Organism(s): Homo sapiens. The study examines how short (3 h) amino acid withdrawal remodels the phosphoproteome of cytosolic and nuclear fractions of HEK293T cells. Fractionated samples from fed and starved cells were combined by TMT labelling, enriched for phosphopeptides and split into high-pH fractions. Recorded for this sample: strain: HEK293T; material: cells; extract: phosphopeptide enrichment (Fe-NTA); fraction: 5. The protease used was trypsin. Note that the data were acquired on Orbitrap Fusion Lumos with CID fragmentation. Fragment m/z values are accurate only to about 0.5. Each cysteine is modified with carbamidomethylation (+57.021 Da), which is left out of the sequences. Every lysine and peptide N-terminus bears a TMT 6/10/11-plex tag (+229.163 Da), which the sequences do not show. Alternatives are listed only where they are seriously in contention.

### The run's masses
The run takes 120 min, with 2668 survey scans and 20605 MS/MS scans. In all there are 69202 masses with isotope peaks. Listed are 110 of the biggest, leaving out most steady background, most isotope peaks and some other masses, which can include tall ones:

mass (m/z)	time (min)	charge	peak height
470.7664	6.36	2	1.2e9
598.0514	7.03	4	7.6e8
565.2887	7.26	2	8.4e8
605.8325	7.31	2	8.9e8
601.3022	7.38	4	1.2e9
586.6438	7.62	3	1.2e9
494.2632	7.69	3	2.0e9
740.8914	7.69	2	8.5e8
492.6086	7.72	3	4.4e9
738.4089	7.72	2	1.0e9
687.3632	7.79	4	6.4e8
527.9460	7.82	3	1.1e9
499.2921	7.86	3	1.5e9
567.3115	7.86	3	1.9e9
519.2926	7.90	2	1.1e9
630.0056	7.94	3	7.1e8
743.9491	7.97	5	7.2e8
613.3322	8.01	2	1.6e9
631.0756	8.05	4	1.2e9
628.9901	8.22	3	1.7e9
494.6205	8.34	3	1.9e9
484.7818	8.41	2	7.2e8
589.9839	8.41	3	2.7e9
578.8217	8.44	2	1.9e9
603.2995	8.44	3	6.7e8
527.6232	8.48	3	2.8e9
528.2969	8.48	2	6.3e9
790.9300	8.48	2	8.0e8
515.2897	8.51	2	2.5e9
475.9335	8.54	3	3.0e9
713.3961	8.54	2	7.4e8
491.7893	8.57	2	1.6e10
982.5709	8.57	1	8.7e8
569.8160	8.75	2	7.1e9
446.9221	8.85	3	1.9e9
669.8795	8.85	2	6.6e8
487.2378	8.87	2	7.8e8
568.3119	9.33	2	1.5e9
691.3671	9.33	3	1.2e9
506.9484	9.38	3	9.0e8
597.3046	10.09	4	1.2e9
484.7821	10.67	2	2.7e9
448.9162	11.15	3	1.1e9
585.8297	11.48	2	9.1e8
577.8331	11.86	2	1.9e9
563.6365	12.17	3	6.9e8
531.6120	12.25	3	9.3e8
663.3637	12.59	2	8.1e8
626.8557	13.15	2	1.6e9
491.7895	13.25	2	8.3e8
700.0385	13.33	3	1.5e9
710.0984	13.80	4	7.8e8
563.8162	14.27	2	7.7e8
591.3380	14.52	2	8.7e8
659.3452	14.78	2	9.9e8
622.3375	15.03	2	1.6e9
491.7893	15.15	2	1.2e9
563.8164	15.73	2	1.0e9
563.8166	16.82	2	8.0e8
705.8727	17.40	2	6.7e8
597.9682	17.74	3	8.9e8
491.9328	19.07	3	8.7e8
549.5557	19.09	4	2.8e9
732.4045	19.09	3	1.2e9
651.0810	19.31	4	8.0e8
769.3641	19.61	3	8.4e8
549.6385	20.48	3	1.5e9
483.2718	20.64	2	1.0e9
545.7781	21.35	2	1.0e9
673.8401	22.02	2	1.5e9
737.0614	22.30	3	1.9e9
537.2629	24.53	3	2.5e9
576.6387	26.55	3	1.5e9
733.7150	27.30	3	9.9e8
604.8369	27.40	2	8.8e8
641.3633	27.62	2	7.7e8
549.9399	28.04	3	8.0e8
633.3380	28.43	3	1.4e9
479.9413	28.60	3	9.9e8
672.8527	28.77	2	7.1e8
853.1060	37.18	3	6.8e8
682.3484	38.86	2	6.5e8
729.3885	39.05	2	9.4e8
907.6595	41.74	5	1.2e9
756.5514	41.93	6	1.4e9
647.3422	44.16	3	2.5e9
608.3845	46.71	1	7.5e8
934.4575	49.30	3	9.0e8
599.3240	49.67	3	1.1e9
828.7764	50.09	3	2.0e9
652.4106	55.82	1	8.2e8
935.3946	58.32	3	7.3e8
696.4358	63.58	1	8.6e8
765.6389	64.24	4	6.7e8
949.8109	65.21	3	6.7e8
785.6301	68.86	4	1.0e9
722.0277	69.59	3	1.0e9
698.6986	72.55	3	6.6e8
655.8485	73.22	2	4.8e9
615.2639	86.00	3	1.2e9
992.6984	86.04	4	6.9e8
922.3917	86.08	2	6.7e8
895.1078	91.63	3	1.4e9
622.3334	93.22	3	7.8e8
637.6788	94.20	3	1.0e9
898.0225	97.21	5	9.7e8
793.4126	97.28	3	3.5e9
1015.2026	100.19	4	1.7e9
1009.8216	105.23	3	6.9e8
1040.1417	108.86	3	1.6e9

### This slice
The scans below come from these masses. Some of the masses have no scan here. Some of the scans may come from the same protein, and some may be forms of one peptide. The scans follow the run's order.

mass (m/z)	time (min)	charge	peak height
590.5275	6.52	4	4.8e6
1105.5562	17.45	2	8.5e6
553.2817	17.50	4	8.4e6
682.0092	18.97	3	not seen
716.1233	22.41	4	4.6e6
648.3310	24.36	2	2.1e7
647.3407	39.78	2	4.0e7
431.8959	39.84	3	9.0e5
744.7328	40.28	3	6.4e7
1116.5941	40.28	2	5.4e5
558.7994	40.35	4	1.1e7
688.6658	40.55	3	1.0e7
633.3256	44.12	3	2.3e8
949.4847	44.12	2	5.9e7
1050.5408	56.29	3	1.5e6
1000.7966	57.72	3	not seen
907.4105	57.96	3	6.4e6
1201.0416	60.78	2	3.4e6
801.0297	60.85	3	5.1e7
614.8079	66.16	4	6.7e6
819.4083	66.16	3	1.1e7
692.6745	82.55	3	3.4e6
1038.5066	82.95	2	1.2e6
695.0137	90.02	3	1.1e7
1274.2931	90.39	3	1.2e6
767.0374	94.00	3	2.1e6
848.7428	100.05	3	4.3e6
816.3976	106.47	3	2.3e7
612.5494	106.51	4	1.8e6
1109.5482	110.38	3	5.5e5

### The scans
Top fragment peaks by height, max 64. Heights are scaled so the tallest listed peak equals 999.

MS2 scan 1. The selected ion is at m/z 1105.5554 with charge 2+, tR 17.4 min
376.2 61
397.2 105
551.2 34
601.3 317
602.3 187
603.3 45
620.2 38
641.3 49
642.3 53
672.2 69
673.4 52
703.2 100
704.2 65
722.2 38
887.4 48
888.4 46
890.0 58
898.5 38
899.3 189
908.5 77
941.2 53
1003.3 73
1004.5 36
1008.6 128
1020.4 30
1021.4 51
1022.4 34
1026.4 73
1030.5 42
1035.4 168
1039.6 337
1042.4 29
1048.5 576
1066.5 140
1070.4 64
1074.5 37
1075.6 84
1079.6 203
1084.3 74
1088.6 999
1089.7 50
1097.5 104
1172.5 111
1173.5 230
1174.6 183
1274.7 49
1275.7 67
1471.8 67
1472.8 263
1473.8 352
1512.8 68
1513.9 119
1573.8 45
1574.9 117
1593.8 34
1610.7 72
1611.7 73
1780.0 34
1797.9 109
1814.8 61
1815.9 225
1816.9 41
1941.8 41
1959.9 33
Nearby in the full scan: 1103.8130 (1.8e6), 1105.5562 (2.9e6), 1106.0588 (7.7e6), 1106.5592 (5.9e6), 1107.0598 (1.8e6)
Peak identities: 376.2 y1+ +K; 601.3 y3+ +PQ; 672.2 y4+ +A; 887.4 y6+ +SQ; 1075.6 y8+ +TS; 1172.5 y9+ +P; 1471.8 y12+ +PTT; 397.2 b1+ +S(+79.97); 551.2 b3+ +PG; 620.2 b4-H2O+; 641.3 b5-H3PO4+; 1020.4 b8-H2O+; 1097.5 precursor-NH3++
First choice: S(+79.97)PGSTPTTPTSSQAPQK
Estimated probability: 75%
Could also be: SPGST(+79.97)PTTPTSSQAPQK (confidence 5%)

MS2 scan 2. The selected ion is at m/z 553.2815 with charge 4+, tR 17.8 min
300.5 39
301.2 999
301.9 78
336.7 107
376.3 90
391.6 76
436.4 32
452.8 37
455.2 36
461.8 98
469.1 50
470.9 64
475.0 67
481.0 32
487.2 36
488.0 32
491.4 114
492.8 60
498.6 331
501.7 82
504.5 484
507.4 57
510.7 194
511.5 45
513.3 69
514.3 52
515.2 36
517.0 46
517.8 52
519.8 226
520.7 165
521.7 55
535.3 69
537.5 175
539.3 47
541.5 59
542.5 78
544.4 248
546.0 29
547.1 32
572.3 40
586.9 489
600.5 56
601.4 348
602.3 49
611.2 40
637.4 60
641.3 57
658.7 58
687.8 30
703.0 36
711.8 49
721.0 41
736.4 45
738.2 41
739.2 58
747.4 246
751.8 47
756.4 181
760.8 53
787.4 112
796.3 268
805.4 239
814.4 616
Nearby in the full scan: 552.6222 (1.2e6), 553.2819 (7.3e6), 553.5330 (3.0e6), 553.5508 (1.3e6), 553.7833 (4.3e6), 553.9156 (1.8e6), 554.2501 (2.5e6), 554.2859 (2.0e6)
Peak identities: 376.3 y1+ +K; 504.5 y2+ +Q; 601.4 y3+ +P; 301.2 y3++; 336.7 y4++ +A; 586.9 y9++; 787.4 y13++; 641.3 b5-H3PO4+; 510.7 b8-H2O++; 756.4 b14-H3PO4++; 796.3 b14-H2O++; 602.3 y3+ 13C
First choice: S(+79.97)PGSTPTTPTSSQAPQK
Estimated probability: 70%
Could also be: SPGST(+79.97)PTTPTSSQAPQK (confidence 20%); SPGS(+79.97)TPTTPTSSQAPQK (confidence 10%)

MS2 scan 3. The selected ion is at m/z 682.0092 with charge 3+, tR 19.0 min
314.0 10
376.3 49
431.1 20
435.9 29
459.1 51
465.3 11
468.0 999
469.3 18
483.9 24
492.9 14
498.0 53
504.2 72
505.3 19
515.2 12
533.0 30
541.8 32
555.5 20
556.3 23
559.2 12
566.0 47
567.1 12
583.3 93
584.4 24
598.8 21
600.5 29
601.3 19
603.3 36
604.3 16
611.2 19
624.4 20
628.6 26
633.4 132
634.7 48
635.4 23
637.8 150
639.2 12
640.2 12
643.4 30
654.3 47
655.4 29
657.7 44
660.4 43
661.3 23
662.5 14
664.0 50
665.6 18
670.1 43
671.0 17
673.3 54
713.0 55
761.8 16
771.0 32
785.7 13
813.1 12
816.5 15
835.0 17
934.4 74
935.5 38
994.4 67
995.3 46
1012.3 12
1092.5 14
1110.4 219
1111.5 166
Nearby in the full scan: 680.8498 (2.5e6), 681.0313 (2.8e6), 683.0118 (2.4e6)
Peak identities: 376.3 y1+ +K; 504.2 y2+ +Q; 603.3 y3+ +V; 934.4 y6+ +PSM(+15.99); 468.0 y6++; 566.0 y8++ +PV; 660.4 b5+; 1110.4 b9+; 771.0 b13++; 600.5 y9-H3PO4++; 598.8 b11-H3PO4++; 505.3 y2+ 13C; 604.3 y3+ 13C; 661.3 b5+ 13C; 935.5 y6+ 13C; 1111.5 b9+ 13C
First choice: SAQGSSS(+79.97)PVPSM(+15.99)VQK
Estimated probability: 90%
Could also be: SAQGSS(+79.97)SPVPSM(+15.99)VQK (confidence 10%)

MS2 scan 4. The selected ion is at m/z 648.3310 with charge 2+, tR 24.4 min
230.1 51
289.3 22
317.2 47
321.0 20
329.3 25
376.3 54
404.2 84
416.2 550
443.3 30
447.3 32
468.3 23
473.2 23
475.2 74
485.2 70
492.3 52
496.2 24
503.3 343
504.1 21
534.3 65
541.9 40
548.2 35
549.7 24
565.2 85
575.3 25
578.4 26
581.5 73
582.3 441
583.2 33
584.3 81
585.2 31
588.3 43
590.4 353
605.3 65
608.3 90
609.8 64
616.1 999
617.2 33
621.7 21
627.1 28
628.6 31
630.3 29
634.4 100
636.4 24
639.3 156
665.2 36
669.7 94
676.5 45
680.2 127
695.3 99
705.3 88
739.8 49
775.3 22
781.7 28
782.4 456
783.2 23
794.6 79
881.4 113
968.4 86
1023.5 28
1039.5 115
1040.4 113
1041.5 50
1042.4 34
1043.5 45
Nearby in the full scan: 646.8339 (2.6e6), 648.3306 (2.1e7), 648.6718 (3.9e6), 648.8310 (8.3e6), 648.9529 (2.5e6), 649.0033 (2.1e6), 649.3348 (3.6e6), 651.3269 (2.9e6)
Peak identities: 416.2 y4+; 680.2 y6+ +PS(+79.97); 317.2 b1+ +S; 404.2 b2+ +S; 503.3 b3+ +V; 565.2 y5-H2O+; 582.3 y6-H3PO4+; 695.3 y7-H3PO4+; 775.3 y7-H2O+; 794.6 y8-H3PO4+; 881.4 y9-H3PO4+; 782.4 b6-H3PO4+; 1023.5 b9-H3PO4+; 289.3 a1+; 376.3 a2+; 475.2 a3+; 588.3 a4+; 639.3 precursor-H2O++; 783.2 b6-H3PO4+ 13C
First choice: SSVLPS(+79.97)PSGR
Estimated probability: 95%
Could also be: SSVLPSPS(+79.97)GR (confidence 5%)

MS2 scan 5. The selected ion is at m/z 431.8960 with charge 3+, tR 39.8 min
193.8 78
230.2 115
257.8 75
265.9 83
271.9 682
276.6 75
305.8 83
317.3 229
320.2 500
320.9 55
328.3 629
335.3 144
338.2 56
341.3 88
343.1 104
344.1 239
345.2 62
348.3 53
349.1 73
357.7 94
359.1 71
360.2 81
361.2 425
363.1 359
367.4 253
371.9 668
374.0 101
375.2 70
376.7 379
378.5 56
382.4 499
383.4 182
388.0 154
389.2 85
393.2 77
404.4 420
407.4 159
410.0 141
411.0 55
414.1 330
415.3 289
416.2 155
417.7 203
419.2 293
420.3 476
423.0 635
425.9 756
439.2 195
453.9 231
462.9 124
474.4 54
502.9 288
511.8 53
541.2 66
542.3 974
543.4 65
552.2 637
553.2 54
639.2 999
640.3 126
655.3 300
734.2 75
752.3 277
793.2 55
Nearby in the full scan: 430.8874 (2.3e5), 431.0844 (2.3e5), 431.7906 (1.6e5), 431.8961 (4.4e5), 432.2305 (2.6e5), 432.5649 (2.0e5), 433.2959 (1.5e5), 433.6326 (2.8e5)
Peak identities: 271.9 y2+ +PR; 439.2 y3+ +S(+79.97); 552.2 y4+ +L; 276.6 y4++; 639.2 y5+ +S; 320.2 y5++; 752.3 y6+ +L; 376.7 y6++; 317.3 b1+ +S; 414.1 b2+ +P; 542.3 b3+ +Q; 655.3 b4+ +L; 328.3 b4++; 371.9 b5++ +S; 541.2 y5-H3PO4+; 734.2 y6-H2O+; 419.2 b6-H2O++; 462.9 b7-H3PO4++; 502.9 b7-H2O++; 425.9 precursor-H2O+++; 543.4 b3+ 13C; 553.2 y4+ 13C; 640.3 y5+ 13C
First choice: SPQLSLS(+79.97)PR
Estimated probability: 98%
Could also be: none close

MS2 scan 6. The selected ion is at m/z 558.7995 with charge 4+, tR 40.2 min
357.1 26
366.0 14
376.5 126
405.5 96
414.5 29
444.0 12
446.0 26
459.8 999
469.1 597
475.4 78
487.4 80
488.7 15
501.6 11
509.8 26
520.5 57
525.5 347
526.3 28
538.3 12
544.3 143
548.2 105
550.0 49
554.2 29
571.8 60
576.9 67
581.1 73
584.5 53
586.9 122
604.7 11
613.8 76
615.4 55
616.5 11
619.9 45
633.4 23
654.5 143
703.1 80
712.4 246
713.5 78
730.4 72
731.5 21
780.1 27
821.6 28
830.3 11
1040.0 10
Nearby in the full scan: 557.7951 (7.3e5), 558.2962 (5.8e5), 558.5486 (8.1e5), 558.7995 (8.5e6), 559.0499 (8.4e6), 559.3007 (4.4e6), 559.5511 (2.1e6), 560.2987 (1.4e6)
Peak identities: 475.4 y2+ +VK; 633.4 y4+ +GT; 414.5 y6++ +PP; 487.4 b3+ +AAD; 544.3 b4+ +G; 730.4 b6+ +GE; 584.5 b10++; 619.9 b11++ +A; 615.4 y4-H2O+; 712.4 b6-H2O+; 654.5 b12-H3PO4++; 780.1 b15-H3PO4++; 703.1 b13-H3PO4++ or y12-H3PO4++; 616.5 y4-H2O+ 13C; 731.5 b6+ 13C
First choice: AADGGERPLAAS(+79.97)PPGTVK
Estimated probability: 95%
Could also be: none close

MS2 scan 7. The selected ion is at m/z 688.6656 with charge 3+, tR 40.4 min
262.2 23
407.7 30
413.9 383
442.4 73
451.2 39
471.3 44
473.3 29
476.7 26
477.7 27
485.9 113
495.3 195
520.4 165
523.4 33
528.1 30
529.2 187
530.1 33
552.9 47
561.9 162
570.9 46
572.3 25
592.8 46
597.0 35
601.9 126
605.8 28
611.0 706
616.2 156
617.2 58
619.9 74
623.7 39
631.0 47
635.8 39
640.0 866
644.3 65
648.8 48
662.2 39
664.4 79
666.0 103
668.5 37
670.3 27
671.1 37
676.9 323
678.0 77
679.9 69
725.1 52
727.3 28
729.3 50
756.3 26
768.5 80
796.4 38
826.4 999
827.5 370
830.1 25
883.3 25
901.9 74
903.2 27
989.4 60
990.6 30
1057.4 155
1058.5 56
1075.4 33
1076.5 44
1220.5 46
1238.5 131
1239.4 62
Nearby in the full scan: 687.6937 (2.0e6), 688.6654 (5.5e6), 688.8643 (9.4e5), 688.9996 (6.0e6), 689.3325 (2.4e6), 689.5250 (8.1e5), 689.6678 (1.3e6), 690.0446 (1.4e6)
Peak identities: 262.2 y2+ +SR; 529.2 y5+ +PAV; 616.2 y6+ +S; 729.3 y7+ +I; 826.4 y8+ +P; 413.9 y8++; 989.4 y9+ +Y; 495.3 y9++; 1076.5 y10+ +S; 670.3 b4+; 727.3 b5+ +G; 1075.4 b9+; 1238.5 b10+ +Y; 901.9 b16++; 473.3 b3-H3PO4+; 572.3 b4-H3PO4+; 883.3 b7-H2O+; 1057.4 b9-H2O+; 611.0 b10-H2O++; 530.1 y5+ 13C; 617.2 y6+ 13C; 827.5 y8+ 13C; 990.6 y9+ 13C; 1058.5 b9-H2O+ 13C; 1239.4 b10+ 13C
First choice: SS(+79.97)SVGSSSSYPISPAVSR
Estimated probability: 45%
Could also be: SSS(+79.97)VGSSSSYPISPAVSR (confidence 30%); S(+79.97)SSVGSSSSYPISPAVSR (confidence 20%)

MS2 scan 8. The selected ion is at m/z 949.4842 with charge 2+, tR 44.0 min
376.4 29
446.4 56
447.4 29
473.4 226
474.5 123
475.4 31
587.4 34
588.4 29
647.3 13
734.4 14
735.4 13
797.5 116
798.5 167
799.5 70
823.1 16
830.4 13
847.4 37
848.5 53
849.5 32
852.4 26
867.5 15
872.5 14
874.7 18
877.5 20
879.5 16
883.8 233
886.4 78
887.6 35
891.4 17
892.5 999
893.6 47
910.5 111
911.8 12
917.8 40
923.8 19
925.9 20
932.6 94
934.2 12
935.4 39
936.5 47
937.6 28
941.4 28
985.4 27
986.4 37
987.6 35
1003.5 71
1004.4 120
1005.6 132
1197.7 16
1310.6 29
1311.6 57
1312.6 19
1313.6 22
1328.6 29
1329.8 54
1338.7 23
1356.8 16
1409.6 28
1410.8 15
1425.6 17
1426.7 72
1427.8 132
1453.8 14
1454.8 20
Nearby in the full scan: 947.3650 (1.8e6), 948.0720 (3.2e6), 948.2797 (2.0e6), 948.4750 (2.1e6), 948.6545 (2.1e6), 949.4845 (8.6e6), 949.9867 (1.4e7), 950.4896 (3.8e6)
Peak identities: 376.4 y1+ +K; 473.4 y2+ +P; 587.4 y3+ +N; 797.5 y5+ +PL; 1338.7 y10+; 446.4 b2+ +TD; 847.4 b6+; 1311.6 b10+; 1003.5 b8-H3PO4+; 1312.6 b10+ 13C
First choice: TDNSSLSS(+79.97)PLNPK
Estimated probability: 95%
Could also be: TDNSSLS(+79.97)SPLNPK (confidence 5%)

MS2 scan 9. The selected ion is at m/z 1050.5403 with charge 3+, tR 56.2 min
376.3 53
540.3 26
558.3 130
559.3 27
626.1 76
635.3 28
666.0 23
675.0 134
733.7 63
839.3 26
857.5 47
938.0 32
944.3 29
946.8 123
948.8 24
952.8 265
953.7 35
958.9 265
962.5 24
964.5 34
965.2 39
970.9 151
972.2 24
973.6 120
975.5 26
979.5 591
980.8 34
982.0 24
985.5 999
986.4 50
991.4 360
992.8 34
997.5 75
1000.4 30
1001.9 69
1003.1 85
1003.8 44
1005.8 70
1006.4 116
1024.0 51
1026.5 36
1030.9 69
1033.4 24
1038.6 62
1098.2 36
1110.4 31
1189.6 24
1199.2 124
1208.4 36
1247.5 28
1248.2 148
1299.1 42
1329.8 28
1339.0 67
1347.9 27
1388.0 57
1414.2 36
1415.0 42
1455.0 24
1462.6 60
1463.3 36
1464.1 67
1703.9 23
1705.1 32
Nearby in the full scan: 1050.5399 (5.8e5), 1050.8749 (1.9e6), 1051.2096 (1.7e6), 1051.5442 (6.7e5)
Peak identities: 376.3 y1+ +K; 1038.6 y6+; 1199.2 y16++; 1110.4 b6+; 626.1 y9-H3PO4++; 558.3 b4-H3PO4+; 1189.6 b7-H2O+; 1703.9 b12-H3PO4+; 1098.2 b16-H3PO4++; 1339.0 b20-H3PO4++; 675.0 y9++ or y15-H2O+++; 559.3 b4-H3PO4+ 13C
First choice: SGTT(+79.97)PKPVINST(+79.97)PGRT(+79.97)PLRDK
Estimated probability: 25%
Could also be: SGTTPKPVINS(+79.97)T(+79.97)PGRT(+79.97)PLRDK (confidence 15%); S(+79.97)GTTPKPVINST(+79.97)PGRT(+79.97)PLRDK (confidence 15%); SGTT(+79.97)PKPVINS(+79.97)TPGRT(+79.97)PLRDK (confidence 10%)

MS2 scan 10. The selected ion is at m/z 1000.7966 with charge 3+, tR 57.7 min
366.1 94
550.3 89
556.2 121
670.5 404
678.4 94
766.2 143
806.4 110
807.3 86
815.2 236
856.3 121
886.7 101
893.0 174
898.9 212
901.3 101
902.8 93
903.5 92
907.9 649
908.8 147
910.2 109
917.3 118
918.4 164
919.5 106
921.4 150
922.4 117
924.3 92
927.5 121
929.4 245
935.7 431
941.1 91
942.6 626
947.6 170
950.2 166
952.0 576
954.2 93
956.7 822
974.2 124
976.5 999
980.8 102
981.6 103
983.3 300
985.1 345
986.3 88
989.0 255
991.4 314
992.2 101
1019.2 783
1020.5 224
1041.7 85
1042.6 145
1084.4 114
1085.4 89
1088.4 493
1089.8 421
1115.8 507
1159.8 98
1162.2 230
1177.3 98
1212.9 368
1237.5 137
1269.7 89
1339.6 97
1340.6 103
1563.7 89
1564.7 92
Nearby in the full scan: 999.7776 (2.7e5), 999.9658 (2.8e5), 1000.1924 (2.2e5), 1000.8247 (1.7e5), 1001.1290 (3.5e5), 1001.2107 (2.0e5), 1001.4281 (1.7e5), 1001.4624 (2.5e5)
Peak identities: 550.3 y3+ +SSK; 678.4 y4+ +Q; 806.4 y5+ +Q; 921.4 y6+ +D; 1084.4 y7+ +Y; 1339.6 y10+ +PSA; 670.5 y10++; 902.8 y15++; 918.4 b7+; 1162.2 b20++; 942.6 y16-H2O++; 901.3 b7-NH3+; 1563.7 b14-H3PO4+; 910.2 b17-H3PO4++; 950.2 b17-H2O++; 991.4 b18-H3PO4++; 1177.3 b21-H3PO4++; 1269.7 b22++ or y22-H2O++; 919.5 b7+ 13C; 1085.4 y7+ 13C; 1564.7 b14-H3PO4+ 13C
First choice: QSPGTSMT(+79.97)PSSGSFPSAYDQQSSK
Estimated probability: 20%
Could also be: QSPGTSMTPSSGS(+79.97)FPSAYDQQSSK (confidence 20%); QSPGTSMTPSS(+79.97)GSFPSAYDQQSSK (confidence 20%); QSPGTSMTPS(+79.97)SGSFPSAYDQQSSK (confidence 10%)

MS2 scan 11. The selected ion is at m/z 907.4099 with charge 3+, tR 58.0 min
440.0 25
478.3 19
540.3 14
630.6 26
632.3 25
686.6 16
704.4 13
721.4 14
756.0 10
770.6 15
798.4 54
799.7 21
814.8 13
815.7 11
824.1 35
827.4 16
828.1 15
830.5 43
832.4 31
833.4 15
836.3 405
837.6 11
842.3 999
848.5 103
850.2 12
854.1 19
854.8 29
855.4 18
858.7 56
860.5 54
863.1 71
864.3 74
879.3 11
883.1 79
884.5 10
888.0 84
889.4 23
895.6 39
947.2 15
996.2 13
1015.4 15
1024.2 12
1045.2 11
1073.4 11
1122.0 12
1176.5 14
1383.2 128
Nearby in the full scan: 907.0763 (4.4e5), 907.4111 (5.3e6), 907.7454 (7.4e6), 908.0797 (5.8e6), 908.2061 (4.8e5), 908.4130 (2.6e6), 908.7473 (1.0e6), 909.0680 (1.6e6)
Peak identities: 440.0 y7++; 630.6 y10++ +HED; 632.3 b4+; 799.7 b12++; 860.5 y7-H2O+; 798.4 b6-H3PO4+; 895.6 b7-H3PO4+
First choice: LSTTPS(+79.97)PTSS(+79.97)LHEDGVEDFRR
Estimated probability: 40%
Could also be: LSTTPSPTS(+79.97)S(+79.97)LHEDGVEDFRR (confidence 25%); LSTTPSPT(+79.97)SS(+79.97)LHEDGVEDFRR (confidence 5%); LSTTPS(+79.97)PTS(+79.97)SLHEDGVEDFRR (confidence 5%)

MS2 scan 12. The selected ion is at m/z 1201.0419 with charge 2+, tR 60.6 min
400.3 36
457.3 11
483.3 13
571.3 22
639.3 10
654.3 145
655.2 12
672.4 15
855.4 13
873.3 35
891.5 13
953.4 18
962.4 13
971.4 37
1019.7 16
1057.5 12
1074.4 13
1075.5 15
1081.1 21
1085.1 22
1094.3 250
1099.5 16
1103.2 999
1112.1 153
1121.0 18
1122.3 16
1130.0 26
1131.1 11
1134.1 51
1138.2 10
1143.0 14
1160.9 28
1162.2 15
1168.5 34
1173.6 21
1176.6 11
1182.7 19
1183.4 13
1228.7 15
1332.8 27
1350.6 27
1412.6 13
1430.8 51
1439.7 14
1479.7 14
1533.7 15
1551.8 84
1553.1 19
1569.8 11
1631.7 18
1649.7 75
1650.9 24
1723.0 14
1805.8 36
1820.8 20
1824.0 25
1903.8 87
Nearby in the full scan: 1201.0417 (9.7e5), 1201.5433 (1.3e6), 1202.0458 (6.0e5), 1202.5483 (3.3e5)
Peak identities: 400.3 y3+ +PQR; 971.4 y8+; 1173.6 y10+ +SD; 1649.7 y14+; 571.3 b4+; 1430.8 b11+; 483.3 y4-H3PO4+; 639.3 y6-H3PO4+; 873.3 y8-H3PO4+; 1075.5 y10-H3PO4+; 1551.8 y14-H3PO4+; 654.3 b5-H3PO4+; 1332.8 b11-H3PO4+; 1479.7 b12-H3PO4+; 1723.0 b15-H3PO4+; 1903.8 b16-H3PO4+; 655.2 b5-H3PO4+ 13C; 1650.9 y14+ 13C
First choice: GGLNT(+79.97)PLHESDFSGVT(+79.97)PQR
Estimated probability: 99%
Could also be: none close

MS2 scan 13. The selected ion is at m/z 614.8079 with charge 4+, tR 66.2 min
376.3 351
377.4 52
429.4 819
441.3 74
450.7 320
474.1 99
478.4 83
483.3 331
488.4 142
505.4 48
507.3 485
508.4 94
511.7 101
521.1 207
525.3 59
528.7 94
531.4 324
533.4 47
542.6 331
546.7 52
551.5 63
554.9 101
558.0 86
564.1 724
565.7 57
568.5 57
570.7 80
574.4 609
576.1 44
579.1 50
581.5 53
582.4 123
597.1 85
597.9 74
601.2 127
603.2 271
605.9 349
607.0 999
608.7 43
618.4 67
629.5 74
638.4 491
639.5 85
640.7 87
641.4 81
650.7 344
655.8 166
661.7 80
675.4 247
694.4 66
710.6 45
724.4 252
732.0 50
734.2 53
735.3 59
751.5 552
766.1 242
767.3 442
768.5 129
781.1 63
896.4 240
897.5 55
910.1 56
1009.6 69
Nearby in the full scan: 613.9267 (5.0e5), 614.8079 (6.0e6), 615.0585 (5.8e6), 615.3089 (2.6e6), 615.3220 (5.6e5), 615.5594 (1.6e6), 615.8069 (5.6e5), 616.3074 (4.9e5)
Peak identities: 376.3 y1+ +K; 507.3 y2+ +M; 638.4 y3+ +M; 767.3 y4+ +E; 896.4 y5+ +E; 1009.6 y6+ +L; 505.4 y6++; 751.5 y10++; 655.8 b7++; 724.4 b8++ +H; 483.3 b8+++; 781.1 b9++ +L; 521.1 b9+++; 564.1 b10+++ +E; 910.1 b11++ +E; 650.7 b12+++ +M; 429.4 b4-H3PO4++; 542.6 b6-H3PO4++; 675.4 b8-H3PO4++; 732.0 b9-H3PO4++; 607.0 b7-H3PO4++ or b11+++; 377.4 y1+ 13C; 508.4 y2+ 13C; 639.5 y3+ 13C; 897.5 y5+ 13C
First choice: NSKS(+79.97)PEEHLEEMMK
Estimated probability: 90%
Could also be: NS(+79.97)KSPEEHLEEMMK (confidence 10%)

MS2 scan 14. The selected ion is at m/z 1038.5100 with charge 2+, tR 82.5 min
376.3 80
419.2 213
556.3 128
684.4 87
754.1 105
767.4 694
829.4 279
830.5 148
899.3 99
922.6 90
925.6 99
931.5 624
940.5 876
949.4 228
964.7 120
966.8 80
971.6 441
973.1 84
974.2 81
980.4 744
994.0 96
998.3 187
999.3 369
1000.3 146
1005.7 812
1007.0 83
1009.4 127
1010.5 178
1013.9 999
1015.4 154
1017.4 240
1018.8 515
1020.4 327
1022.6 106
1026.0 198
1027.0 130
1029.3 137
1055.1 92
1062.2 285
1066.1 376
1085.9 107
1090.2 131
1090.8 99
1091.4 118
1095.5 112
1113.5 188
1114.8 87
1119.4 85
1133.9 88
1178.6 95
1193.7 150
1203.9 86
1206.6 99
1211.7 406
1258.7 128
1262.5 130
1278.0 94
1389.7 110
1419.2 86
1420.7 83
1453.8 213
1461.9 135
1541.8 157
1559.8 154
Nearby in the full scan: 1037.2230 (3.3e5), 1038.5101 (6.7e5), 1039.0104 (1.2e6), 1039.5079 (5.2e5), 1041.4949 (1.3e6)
Peak identities: 419.2 y3+ +PFR; 899.3 y7+; 1211.7 y10+ +PNT; 556.3 b3+ +QVV; 684.4 b4+ +Q; 1389.7 b10+; 1113.5 y10-H3PO4+; 767.4 b5-H3PO4+; 1178.6 b9-H3PO4+; 1258.7 b9-H2O+; 1559.8 b12-H3PO4+; 1029.3 precursor-H2O++
First choice: QVVQT(+79.97)PNTVLST(+79.97)PFR
Estimated probability: 65%
Could also be: QVVQT(+79.97)PNTVLS(+79.97)TPFR (confidence 30%)

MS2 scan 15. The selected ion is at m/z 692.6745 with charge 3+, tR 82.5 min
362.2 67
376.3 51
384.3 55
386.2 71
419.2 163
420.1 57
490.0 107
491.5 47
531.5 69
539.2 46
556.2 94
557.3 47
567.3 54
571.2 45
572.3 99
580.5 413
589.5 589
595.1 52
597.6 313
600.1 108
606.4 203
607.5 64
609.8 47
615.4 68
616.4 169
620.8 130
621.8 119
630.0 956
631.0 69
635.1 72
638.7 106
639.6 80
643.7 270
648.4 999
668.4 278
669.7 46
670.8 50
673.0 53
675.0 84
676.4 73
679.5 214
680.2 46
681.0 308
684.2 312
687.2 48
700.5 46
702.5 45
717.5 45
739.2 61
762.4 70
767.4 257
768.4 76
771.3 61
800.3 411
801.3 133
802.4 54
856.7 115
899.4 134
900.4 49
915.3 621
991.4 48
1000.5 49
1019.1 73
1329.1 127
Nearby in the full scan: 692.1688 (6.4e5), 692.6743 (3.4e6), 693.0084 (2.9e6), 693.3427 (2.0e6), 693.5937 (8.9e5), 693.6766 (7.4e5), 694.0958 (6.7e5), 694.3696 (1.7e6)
Peak identities: 419.2 y3+ +PFR; 600.1 y4+ +T(+79.97); 687.2 y5+ +S; 800.3 y6+ +L; 899.4 y7+ +V; 1000.5 y8+ +T; 606.4 y10++ +PN; 556.2 b3+ +QVV; 589.5 b8++; 638.7 b9++ +V; 767.4 b5-H3PO4+; 490.0 b7-H3PO4++; 580.5 b8-H2O++; 630.0 b9-H2O++; 420.1 y3+ 13C; 768.4 b5-H3PO4+ 13C; 801.3 y6+ 13C; 900.4 y7+ 13C
First choice: QVVQT(+79.97)PNTVLST(+79.97)PFR
Estimated probability: 90%
Could also be: QVVQT(+79.97)PNTVLS(+79.97)TPFR (confidence 10%)

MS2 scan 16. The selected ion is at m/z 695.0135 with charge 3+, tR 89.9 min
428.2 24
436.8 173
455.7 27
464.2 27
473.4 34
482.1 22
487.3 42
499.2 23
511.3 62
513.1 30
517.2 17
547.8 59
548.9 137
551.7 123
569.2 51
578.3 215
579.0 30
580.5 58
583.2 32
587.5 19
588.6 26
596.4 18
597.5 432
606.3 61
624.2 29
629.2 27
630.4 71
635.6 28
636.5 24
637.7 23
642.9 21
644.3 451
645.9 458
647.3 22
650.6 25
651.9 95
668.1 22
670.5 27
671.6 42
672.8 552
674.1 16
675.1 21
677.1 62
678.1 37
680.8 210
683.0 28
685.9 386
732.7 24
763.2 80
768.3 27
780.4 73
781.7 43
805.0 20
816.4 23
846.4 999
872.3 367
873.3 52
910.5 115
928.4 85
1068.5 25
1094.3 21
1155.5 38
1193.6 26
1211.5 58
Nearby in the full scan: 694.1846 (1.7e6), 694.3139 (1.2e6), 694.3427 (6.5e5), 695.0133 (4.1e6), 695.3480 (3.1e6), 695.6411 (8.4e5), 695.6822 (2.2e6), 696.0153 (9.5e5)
Peak identities: 647.3 y5+; 872.3 y7+ +PQ; 436.8 y7++; 1155.5 y10+ +PSV; 578.3 y10++; 651.9 y11++ +F; 928.4 b6+; 1211.5 b9+ +PSV; 596.4 b4-H3PO4+; 763.2 b5-H2O+; 910.5 b6-H2O+; 597.5 b9-H2O++; 645.9 b10-H2O++; 873.3 y7+ 13C
First choice: SS(+79.97)PLSFPSVPQEETLR
Estimated probability: 80%
Could also be: S(+79.97)SPLSFPSVPQEETLR (confidence 5%)

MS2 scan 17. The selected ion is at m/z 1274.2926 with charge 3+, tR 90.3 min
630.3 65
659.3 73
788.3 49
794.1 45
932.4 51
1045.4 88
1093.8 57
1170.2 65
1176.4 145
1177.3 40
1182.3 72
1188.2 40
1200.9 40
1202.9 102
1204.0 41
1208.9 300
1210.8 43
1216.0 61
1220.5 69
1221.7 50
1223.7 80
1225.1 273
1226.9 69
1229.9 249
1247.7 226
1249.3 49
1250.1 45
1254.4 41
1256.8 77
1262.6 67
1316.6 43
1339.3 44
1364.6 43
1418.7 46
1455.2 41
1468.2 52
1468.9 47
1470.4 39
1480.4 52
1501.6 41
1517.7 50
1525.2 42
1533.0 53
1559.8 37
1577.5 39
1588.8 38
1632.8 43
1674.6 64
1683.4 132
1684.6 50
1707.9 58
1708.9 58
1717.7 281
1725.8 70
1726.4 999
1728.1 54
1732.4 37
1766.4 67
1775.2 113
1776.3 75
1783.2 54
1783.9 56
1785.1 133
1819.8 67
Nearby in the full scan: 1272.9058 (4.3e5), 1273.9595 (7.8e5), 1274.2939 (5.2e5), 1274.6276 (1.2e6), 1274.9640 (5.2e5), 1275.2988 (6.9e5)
Peak identities: 659.3 b4+; 788.3 b5+ +E; 932.4 b7+ +SG; 1045.4 b8+ +I; 1418.7 b12+; 1256.8 b22++; 1775.2 b31++; 1210.8 y11-H3PO4+; 794.1 y14-H3PO4++; 1188.2 y22-H3PO4++; 1339.3 y25-H3PO4++; 1247.7 b22-H2O++; 1725.8 b31-H3PO4++
First choice: QTAEESGITNSASSTLLSEYNVTNNSVALRT(+79.97)PR as its M+1 isotope
Estimated probability: 30%
Could also be: QTAEESGITNSASSTLLSEYNVTNNS(+79.97)VALRTPR as its M+1 isotope (confidence 25%); QTAEESGITNSASSTLLSEYNVT(+79.97)NNSVALRTPR as its M+1 isotope (confidence 10%); QTAEESGITNSASS(+79.97)TLLSEYNVTNNSVALRTPR as its M+1 isotope (confidence 5%)

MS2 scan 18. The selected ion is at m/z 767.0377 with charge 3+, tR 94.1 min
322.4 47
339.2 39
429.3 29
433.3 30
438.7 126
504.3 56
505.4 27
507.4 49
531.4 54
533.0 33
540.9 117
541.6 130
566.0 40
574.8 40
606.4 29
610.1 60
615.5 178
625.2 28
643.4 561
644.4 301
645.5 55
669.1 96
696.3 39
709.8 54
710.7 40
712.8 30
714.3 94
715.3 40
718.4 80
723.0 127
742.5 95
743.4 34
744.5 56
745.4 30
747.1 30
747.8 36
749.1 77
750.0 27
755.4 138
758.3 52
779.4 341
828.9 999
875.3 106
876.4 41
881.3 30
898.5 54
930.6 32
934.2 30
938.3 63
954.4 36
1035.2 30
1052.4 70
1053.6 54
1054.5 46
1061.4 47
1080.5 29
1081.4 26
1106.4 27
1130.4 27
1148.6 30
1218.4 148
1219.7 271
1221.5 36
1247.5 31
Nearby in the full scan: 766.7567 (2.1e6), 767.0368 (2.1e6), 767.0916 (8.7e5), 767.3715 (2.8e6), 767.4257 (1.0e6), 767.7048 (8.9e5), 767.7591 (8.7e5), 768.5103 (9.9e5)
Peak identities: 504.3 y4+; 714.3 y6+ +PI; 881.3 y7+ +S(+79.97); 938.3 y8+ +G; 1052.4 y9+ +N; 712.8 y12++ +WSV; 875.3 b6+; 1061.4 b7+ +W; 1148.6 b8+ +S; 1247.5 b9+ +V; 709.8 b11++ +NG; 898.5 b14++ +S(+79.97)PI; 696.3 y6-H2O+; 954.4 y9-H3PO4+; 779.4 y14-H3PO4++; 828.9 y15-H3PO4++; 615.5 b9-H2O++; 744.5 b12-H3PO4++; 718.4 a5+; 715.3 y6+ 13C; 876.4 b6+ 13C
First choice: QMGVTEWSVNGS(+79.97)PIDTLR
Estimated probability: 99%
Could also be: none close

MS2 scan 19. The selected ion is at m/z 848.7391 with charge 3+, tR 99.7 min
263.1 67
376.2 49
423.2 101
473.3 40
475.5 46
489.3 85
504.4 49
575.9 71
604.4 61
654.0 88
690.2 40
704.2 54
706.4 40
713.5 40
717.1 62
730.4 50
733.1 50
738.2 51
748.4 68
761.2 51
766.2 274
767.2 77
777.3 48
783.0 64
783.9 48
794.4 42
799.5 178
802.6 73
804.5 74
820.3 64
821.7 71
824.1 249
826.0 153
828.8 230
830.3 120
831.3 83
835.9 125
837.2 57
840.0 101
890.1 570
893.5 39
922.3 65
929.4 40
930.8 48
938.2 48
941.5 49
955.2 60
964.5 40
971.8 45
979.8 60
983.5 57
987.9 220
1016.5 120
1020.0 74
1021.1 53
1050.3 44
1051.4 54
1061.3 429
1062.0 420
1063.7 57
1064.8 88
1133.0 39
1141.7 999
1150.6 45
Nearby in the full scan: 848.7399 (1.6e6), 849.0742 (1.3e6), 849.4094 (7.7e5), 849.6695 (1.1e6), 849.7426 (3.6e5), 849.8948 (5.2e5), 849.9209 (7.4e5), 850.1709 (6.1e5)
Peak identities: 263.1 y2+ +PF; 423.2 y3+ +C; 766.2 y6+ +PVF; 783.0 y14++; 1051.4 b7+; 1150.6 b8+ +V; 654.0 b10++ +GV; 890.1 b14++; 987.9 b16++ +PV; 1061.3 b17++ +F; 1141.7 b18++ +C; 767.2 y6+ 13C
First choice: EEVS(+79.97)PEAVGVTSQRPVFCPF
Estimated probability: 99%
Could also be: none close

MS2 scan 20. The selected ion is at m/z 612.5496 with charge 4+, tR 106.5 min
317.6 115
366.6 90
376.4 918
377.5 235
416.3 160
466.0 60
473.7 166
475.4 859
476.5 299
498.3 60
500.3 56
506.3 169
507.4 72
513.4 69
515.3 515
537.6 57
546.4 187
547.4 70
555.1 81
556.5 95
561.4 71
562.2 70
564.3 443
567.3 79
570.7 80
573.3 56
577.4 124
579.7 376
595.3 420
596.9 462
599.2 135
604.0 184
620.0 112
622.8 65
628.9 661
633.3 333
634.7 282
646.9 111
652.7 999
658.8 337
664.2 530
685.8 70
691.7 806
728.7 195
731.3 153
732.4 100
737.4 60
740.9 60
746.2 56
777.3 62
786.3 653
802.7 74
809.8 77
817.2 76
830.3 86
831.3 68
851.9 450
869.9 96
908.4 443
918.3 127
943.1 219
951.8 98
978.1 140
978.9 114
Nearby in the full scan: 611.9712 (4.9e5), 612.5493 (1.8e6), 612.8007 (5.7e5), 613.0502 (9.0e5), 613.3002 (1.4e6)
Peak identities: 376.4 y1+ +K; 475.4 y2+ +V; 546.4 y3+ +A; 633.3 y4+ +S; 317.6 y4++; 561.4 y8++; 596.9 y9++ +A; 506.3 b2+ +FE; 731.3 b4+ +PQ; 664.2 b9++; 786.3 b11++ +ED; 951.8 b14++ +MIS; 579.7 b8-H3PO4++; 978.1 b15-H2O++; 728.7 b10++ or y5-H2O+; 377.5 y1+ 13C; 476.5 y2+ 13C; 507.4 b2+ 13C; 547.4 y3+ 13C
First choice: FEPQVDT(+79.97)EAEDMISAVK
Estimated probability: 98%
Could also be: none close

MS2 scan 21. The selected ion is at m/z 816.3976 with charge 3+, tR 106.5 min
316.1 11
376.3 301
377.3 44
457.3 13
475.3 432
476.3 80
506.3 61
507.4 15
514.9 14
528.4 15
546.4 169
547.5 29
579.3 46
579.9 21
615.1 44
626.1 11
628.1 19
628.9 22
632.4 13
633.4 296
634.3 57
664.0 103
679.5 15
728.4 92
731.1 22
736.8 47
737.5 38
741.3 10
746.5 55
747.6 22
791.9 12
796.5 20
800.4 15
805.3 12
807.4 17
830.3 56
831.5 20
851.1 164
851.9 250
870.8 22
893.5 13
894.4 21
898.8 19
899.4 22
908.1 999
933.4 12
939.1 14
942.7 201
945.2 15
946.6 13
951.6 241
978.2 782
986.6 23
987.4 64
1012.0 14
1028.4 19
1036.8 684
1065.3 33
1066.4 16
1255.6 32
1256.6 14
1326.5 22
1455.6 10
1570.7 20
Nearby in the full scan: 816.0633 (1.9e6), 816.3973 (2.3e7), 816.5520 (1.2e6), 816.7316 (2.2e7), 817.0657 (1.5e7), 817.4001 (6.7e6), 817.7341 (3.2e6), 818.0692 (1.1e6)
The same neutral mass as scan 20, in a different charge state and at about the same time. Recurring here: that scan's b2+, b9++, b14++, y1+, y2+, y3+ and y4+.
Peak identities: 376.3 y1+ +K; 475.3 y2+ +V; 546.4 y3+ +A; 633.4 y4+ +S; 746.5 y5+ +I; 506.3 b2+ +FE; 830.3 b5+ +PQV; 1255.6 b8+ +DT(+79.97)E; 1326.5 b9+ +A; 664.0 b9++; 1455.6 b10+ +E; 1570.7 b11+ +D; 851.1 b12++ +M; 908.1 b13++ +I; 951.6 b14++ +S; 1036.8 b16++ +AV; 579.3 b8-H3PO4++; 615.1 b9-H3PO4++; 736.8 b11-H3PO4++; 942.7 b14-H2O++; 978.2 b15-H2O++; 728.4 b10++ or y5-H2O+; 476.3 y2+ 13C; 507.4 b2+ 13C; 547.5 y3+ 13C; 634.3 y4+ 13C; 747.6 y5+ 13C; 831.5 b5+ 13C; 1256.6 b8+ 13C
First choice: FEPQVDT(+79.97)EAEDMISAVK
Estimated probability: 99%
Could also be: none close

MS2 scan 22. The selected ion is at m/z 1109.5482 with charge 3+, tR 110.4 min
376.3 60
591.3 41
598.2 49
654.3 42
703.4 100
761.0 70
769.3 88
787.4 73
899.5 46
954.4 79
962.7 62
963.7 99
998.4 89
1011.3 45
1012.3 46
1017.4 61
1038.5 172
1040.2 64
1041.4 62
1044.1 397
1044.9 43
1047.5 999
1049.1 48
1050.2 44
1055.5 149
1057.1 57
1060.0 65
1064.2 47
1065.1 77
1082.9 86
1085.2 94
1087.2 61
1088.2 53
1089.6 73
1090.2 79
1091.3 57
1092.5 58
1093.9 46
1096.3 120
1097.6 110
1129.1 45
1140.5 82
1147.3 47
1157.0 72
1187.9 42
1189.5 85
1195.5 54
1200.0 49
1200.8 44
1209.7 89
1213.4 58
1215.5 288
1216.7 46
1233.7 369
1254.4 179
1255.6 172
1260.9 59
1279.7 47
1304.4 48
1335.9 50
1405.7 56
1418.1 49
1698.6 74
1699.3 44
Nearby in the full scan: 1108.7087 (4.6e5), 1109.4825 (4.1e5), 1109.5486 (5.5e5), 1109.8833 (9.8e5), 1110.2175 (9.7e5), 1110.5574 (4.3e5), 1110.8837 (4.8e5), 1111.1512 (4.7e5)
Peak identities: 376.3 y1+ +K; 591.3 y3+ +SQ; 787.4 y5+ +PV; 954.4 y6+ +S(+79.97); 1195.5 y8+ +LQ; 1405.7 y10+ +PL; 703.4 y10++; 761.0 y11++ +D; 1047.5 y16++; 1279.7 y20++; 769.3 b5+; 1233.7 b9+; 654.3 y10-H3PO4++; 1038.5 y16-H2O++; 1215.5 b9-H2O+
First choice: DPLTLS(+79.97)PTVPETDMDPLLQS(+79.97)PVSQK
Estimated probability: 90%
Could also be: DPLT(+79.97)LSPTVPETDMDPLLQS(+79.97)PVSQK (confidence 5%)

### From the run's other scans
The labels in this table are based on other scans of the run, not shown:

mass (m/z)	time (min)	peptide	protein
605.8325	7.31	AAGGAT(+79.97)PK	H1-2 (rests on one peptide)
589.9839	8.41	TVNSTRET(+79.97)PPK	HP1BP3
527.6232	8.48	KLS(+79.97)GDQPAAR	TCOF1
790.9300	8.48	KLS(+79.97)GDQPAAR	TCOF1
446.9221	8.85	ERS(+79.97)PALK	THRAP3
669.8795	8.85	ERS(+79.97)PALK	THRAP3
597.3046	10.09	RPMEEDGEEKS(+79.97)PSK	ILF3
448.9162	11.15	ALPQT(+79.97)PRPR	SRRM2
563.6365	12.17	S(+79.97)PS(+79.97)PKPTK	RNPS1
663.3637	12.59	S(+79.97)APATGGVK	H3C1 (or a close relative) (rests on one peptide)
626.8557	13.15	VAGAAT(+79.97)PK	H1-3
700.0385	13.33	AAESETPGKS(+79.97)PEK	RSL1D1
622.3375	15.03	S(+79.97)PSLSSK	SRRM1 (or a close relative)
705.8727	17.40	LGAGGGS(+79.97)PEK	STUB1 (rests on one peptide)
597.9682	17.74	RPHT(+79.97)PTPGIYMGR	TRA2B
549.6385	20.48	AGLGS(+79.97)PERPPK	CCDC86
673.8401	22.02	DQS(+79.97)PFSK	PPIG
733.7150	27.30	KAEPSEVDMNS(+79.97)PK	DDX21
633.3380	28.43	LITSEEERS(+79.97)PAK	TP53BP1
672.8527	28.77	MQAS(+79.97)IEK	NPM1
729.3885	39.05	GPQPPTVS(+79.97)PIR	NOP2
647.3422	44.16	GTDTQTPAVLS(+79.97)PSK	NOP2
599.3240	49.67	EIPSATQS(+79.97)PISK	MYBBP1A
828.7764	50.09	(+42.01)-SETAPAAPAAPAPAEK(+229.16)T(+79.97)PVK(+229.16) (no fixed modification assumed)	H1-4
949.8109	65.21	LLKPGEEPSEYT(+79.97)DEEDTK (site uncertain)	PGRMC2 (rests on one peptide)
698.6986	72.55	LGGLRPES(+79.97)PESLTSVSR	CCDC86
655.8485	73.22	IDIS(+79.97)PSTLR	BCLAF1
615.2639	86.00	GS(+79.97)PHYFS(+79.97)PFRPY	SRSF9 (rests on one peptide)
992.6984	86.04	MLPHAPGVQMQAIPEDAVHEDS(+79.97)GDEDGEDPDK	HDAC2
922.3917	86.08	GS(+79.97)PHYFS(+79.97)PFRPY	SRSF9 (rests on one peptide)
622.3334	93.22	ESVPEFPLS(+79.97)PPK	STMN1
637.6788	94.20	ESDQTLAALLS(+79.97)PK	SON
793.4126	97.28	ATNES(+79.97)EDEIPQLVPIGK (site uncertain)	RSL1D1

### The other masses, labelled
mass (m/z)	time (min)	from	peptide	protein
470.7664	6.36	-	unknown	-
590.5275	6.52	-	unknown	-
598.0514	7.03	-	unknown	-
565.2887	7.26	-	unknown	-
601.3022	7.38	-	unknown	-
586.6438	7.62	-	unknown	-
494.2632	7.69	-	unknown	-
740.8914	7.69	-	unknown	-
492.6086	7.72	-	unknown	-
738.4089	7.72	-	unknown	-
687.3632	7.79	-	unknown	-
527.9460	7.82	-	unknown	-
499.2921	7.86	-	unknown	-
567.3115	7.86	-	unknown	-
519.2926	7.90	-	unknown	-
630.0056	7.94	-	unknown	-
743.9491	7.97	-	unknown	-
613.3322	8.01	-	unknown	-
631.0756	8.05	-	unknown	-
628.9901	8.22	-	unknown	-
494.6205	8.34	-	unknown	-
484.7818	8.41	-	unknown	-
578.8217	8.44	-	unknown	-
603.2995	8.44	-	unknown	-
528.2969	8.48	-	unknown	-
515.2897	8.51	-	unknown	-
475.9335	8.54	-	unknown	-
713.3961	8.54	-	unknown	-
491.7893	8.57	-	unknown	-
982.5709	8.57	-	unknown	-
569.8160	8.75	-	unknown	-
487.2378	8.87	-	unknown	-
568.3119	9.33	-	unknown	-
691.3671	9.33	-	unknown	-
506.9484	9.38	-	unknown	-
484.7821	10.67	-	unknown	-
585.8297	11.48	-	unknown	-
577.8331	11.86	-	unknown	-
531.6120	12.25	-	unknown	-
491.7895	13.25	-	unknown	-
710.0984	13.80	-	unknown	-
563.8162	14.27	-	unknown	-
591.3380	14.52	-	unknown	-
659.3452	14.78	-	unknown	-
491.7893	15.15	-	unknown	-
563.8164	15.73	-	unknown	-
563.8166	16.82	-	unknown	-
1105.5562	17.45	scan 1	S(+79.97)PGSTPTTPTSSQAPQK (site uncertain)	NUP214
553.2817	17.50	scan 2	S(+79.97)PGSTPTTPTSSQAPQK (site uncertain)	NUP214
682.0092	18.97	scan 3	SAQGSSS(+79.97)PVPSM(+15.99)VQK (site uncertain)	NUP214
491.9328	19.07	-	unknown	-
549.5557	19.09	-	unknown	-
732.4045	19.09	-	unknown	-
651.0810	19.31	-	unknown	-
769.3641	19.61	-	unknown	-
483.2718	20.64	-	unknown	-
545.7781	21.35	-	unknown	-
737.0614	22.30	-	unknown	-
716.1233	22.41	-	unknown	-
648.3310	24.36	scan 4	SSVLPS(+79.97)PSGR (site uncertain)	NUP214
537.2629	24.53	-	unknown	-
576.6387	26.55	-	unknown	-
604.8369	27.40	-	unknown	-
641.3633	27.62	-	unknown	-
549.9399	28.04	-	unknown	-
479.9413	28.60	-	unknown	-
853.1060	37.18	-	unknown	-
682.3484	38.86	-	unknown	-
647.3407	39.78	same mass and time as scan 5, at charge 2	SPQLSLS(+79.97)PR	WIZ
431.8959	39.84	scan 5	SPQLSLS(+79.97)PR	WIZ
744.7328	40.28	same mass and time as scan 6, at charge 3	AADGGERPLAAS(+79.97)PPGTVK	WIZ
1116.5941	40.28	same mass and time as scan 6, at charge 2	AADGGERPLAAS(+79.97)PPGTVK	WIZ
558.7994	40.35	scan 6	AADGGERPLAAS(+79.97)PPGTVK	WIZ
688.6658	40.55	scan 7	SS(+79.97)SVGSSSSYPISPAVSR (site uncertain)	PLEC
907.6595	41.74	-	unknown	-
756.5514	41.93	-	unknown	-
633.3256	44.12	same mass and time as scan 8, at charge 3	TDNSSLSS(+79.97)PLNPK (site uncertain)	BAZ1B
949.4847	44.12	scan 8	TDNSSLSS(+79.97)PLNPK (site uncertain)	BAZ1B
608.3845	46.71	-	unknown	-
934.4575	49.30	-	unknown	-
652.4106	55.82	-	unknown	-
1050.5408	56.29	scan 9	SGTT(+79.97)PKPVINST(+79.97)PGRT(+79.97)PLRDK (only a guess)	CDC5L, if the peptide is right
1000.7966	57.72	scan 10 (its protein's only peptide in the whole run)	QSPGTSMT(+79.97)PSSGSFPSAYDQQSSK (only a guess)	PHKA1, if the peptide is right (rests on one peptide)
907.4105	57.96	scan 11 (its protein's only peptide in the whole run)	LSTTPS(+79.97)PTSS(+79.97)LHEDGVEDFRR (only a guess)	TOX4, if the peptide is right (rests on one peptide)
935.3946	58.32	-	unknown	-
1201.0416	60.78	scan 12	GGLNT(+79.97)PLHESDFSGVT(+79.97)PQR	CDC5L
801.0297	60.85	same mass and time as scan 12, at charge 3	GGLNT(+79.97)PLHESDFSGVT(+79.97)PQR	CDC5L
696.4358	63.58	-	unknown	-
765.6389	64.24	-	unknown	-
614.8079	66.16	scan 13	NSKS(+79.97)PEEHLEEMMK (site uncertain)	BAZ1B
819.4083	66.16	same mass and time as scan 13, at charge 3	NSKS(+79.97)PEEHLEEMMK (site uncertain)	BAZ1B
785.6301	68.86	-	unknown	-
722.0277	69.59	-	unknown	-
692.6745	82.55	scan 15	QVVQT(+79.97)PNTVLST(+79.97)PFR (site uncertain)	CDC5L
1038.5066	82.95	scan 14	QVVQT(+79.97)PNTVLST(+79.97)PFR (site uncertain)	CDC5L
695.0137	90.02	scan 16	SS(+79.97)PLSFPSVPQEETLR (site uncertain)	ZNF777
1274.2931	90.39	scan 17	QTAEESGITNSASSTLLSEYNVTNNSVALRT(+79.97)PR as its M+1 isotope (only a guess)	CDC5L, if the peptide is right
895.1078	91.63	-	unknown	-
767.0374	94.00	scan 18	QMGVTEWSVNGS(+79.97)PIDTLR	WIZ
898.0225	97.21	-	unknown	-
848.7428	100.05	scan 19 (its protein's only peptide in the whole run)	EEVS(+79.97)PEAVGVTSQRPVFCPF	TRIM24 (rests on one peptide)
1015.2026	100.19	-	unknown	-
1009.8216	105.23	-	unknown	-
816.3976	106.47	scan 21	FEPQVDT(+79.97)EAEDMISAVK	BAZ1B
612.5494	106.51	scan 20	FEPQVDT(+79.97)EAEDMISAVK	BAZ1B
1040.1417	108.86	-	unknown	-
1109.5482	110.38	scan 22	DPLTLS(+79.97)PTVPETDMDPLLQS(+79.97)PVSQK (site uncertain)	ZNF777

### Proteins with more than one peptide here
- Scans 1, 2, 3 and 4: 3 peptides of Nuclear pore complex protein Nup214 (NUP214, P35658). These scans cover residues 430-446 and 641-665 of its 2090 residues.
- Scans 5, 6 and 18: 3 peptides of Protein Wiz (WIZ, O95785). These scans cover residues 1006-1014, 1252-1269 and 1506-1523 of its 1651 residues.
- Scans 8, 13, 20 and 21: 3 peptides of Tyrosine-protein kinase BAZ1B (BAZ1B, Q9UIG0). These scans cover residues 323-335, 358-371 and 827-843 of its 1483 residues.
- Scans 12, 14 and 15: 2 peptides of Cell division cycle 5-like protein (CDC5L, Q99459). These scans cover residues 381-414 of its 802 residues. Scans 9 and 17 may belong here too.
- Scans 16 and 22: 2 peptides of Zinc finger protein 777 (ZNF777, Q9ULD5). These scans cover residues 6-21 and 138-162 of its 831 residues.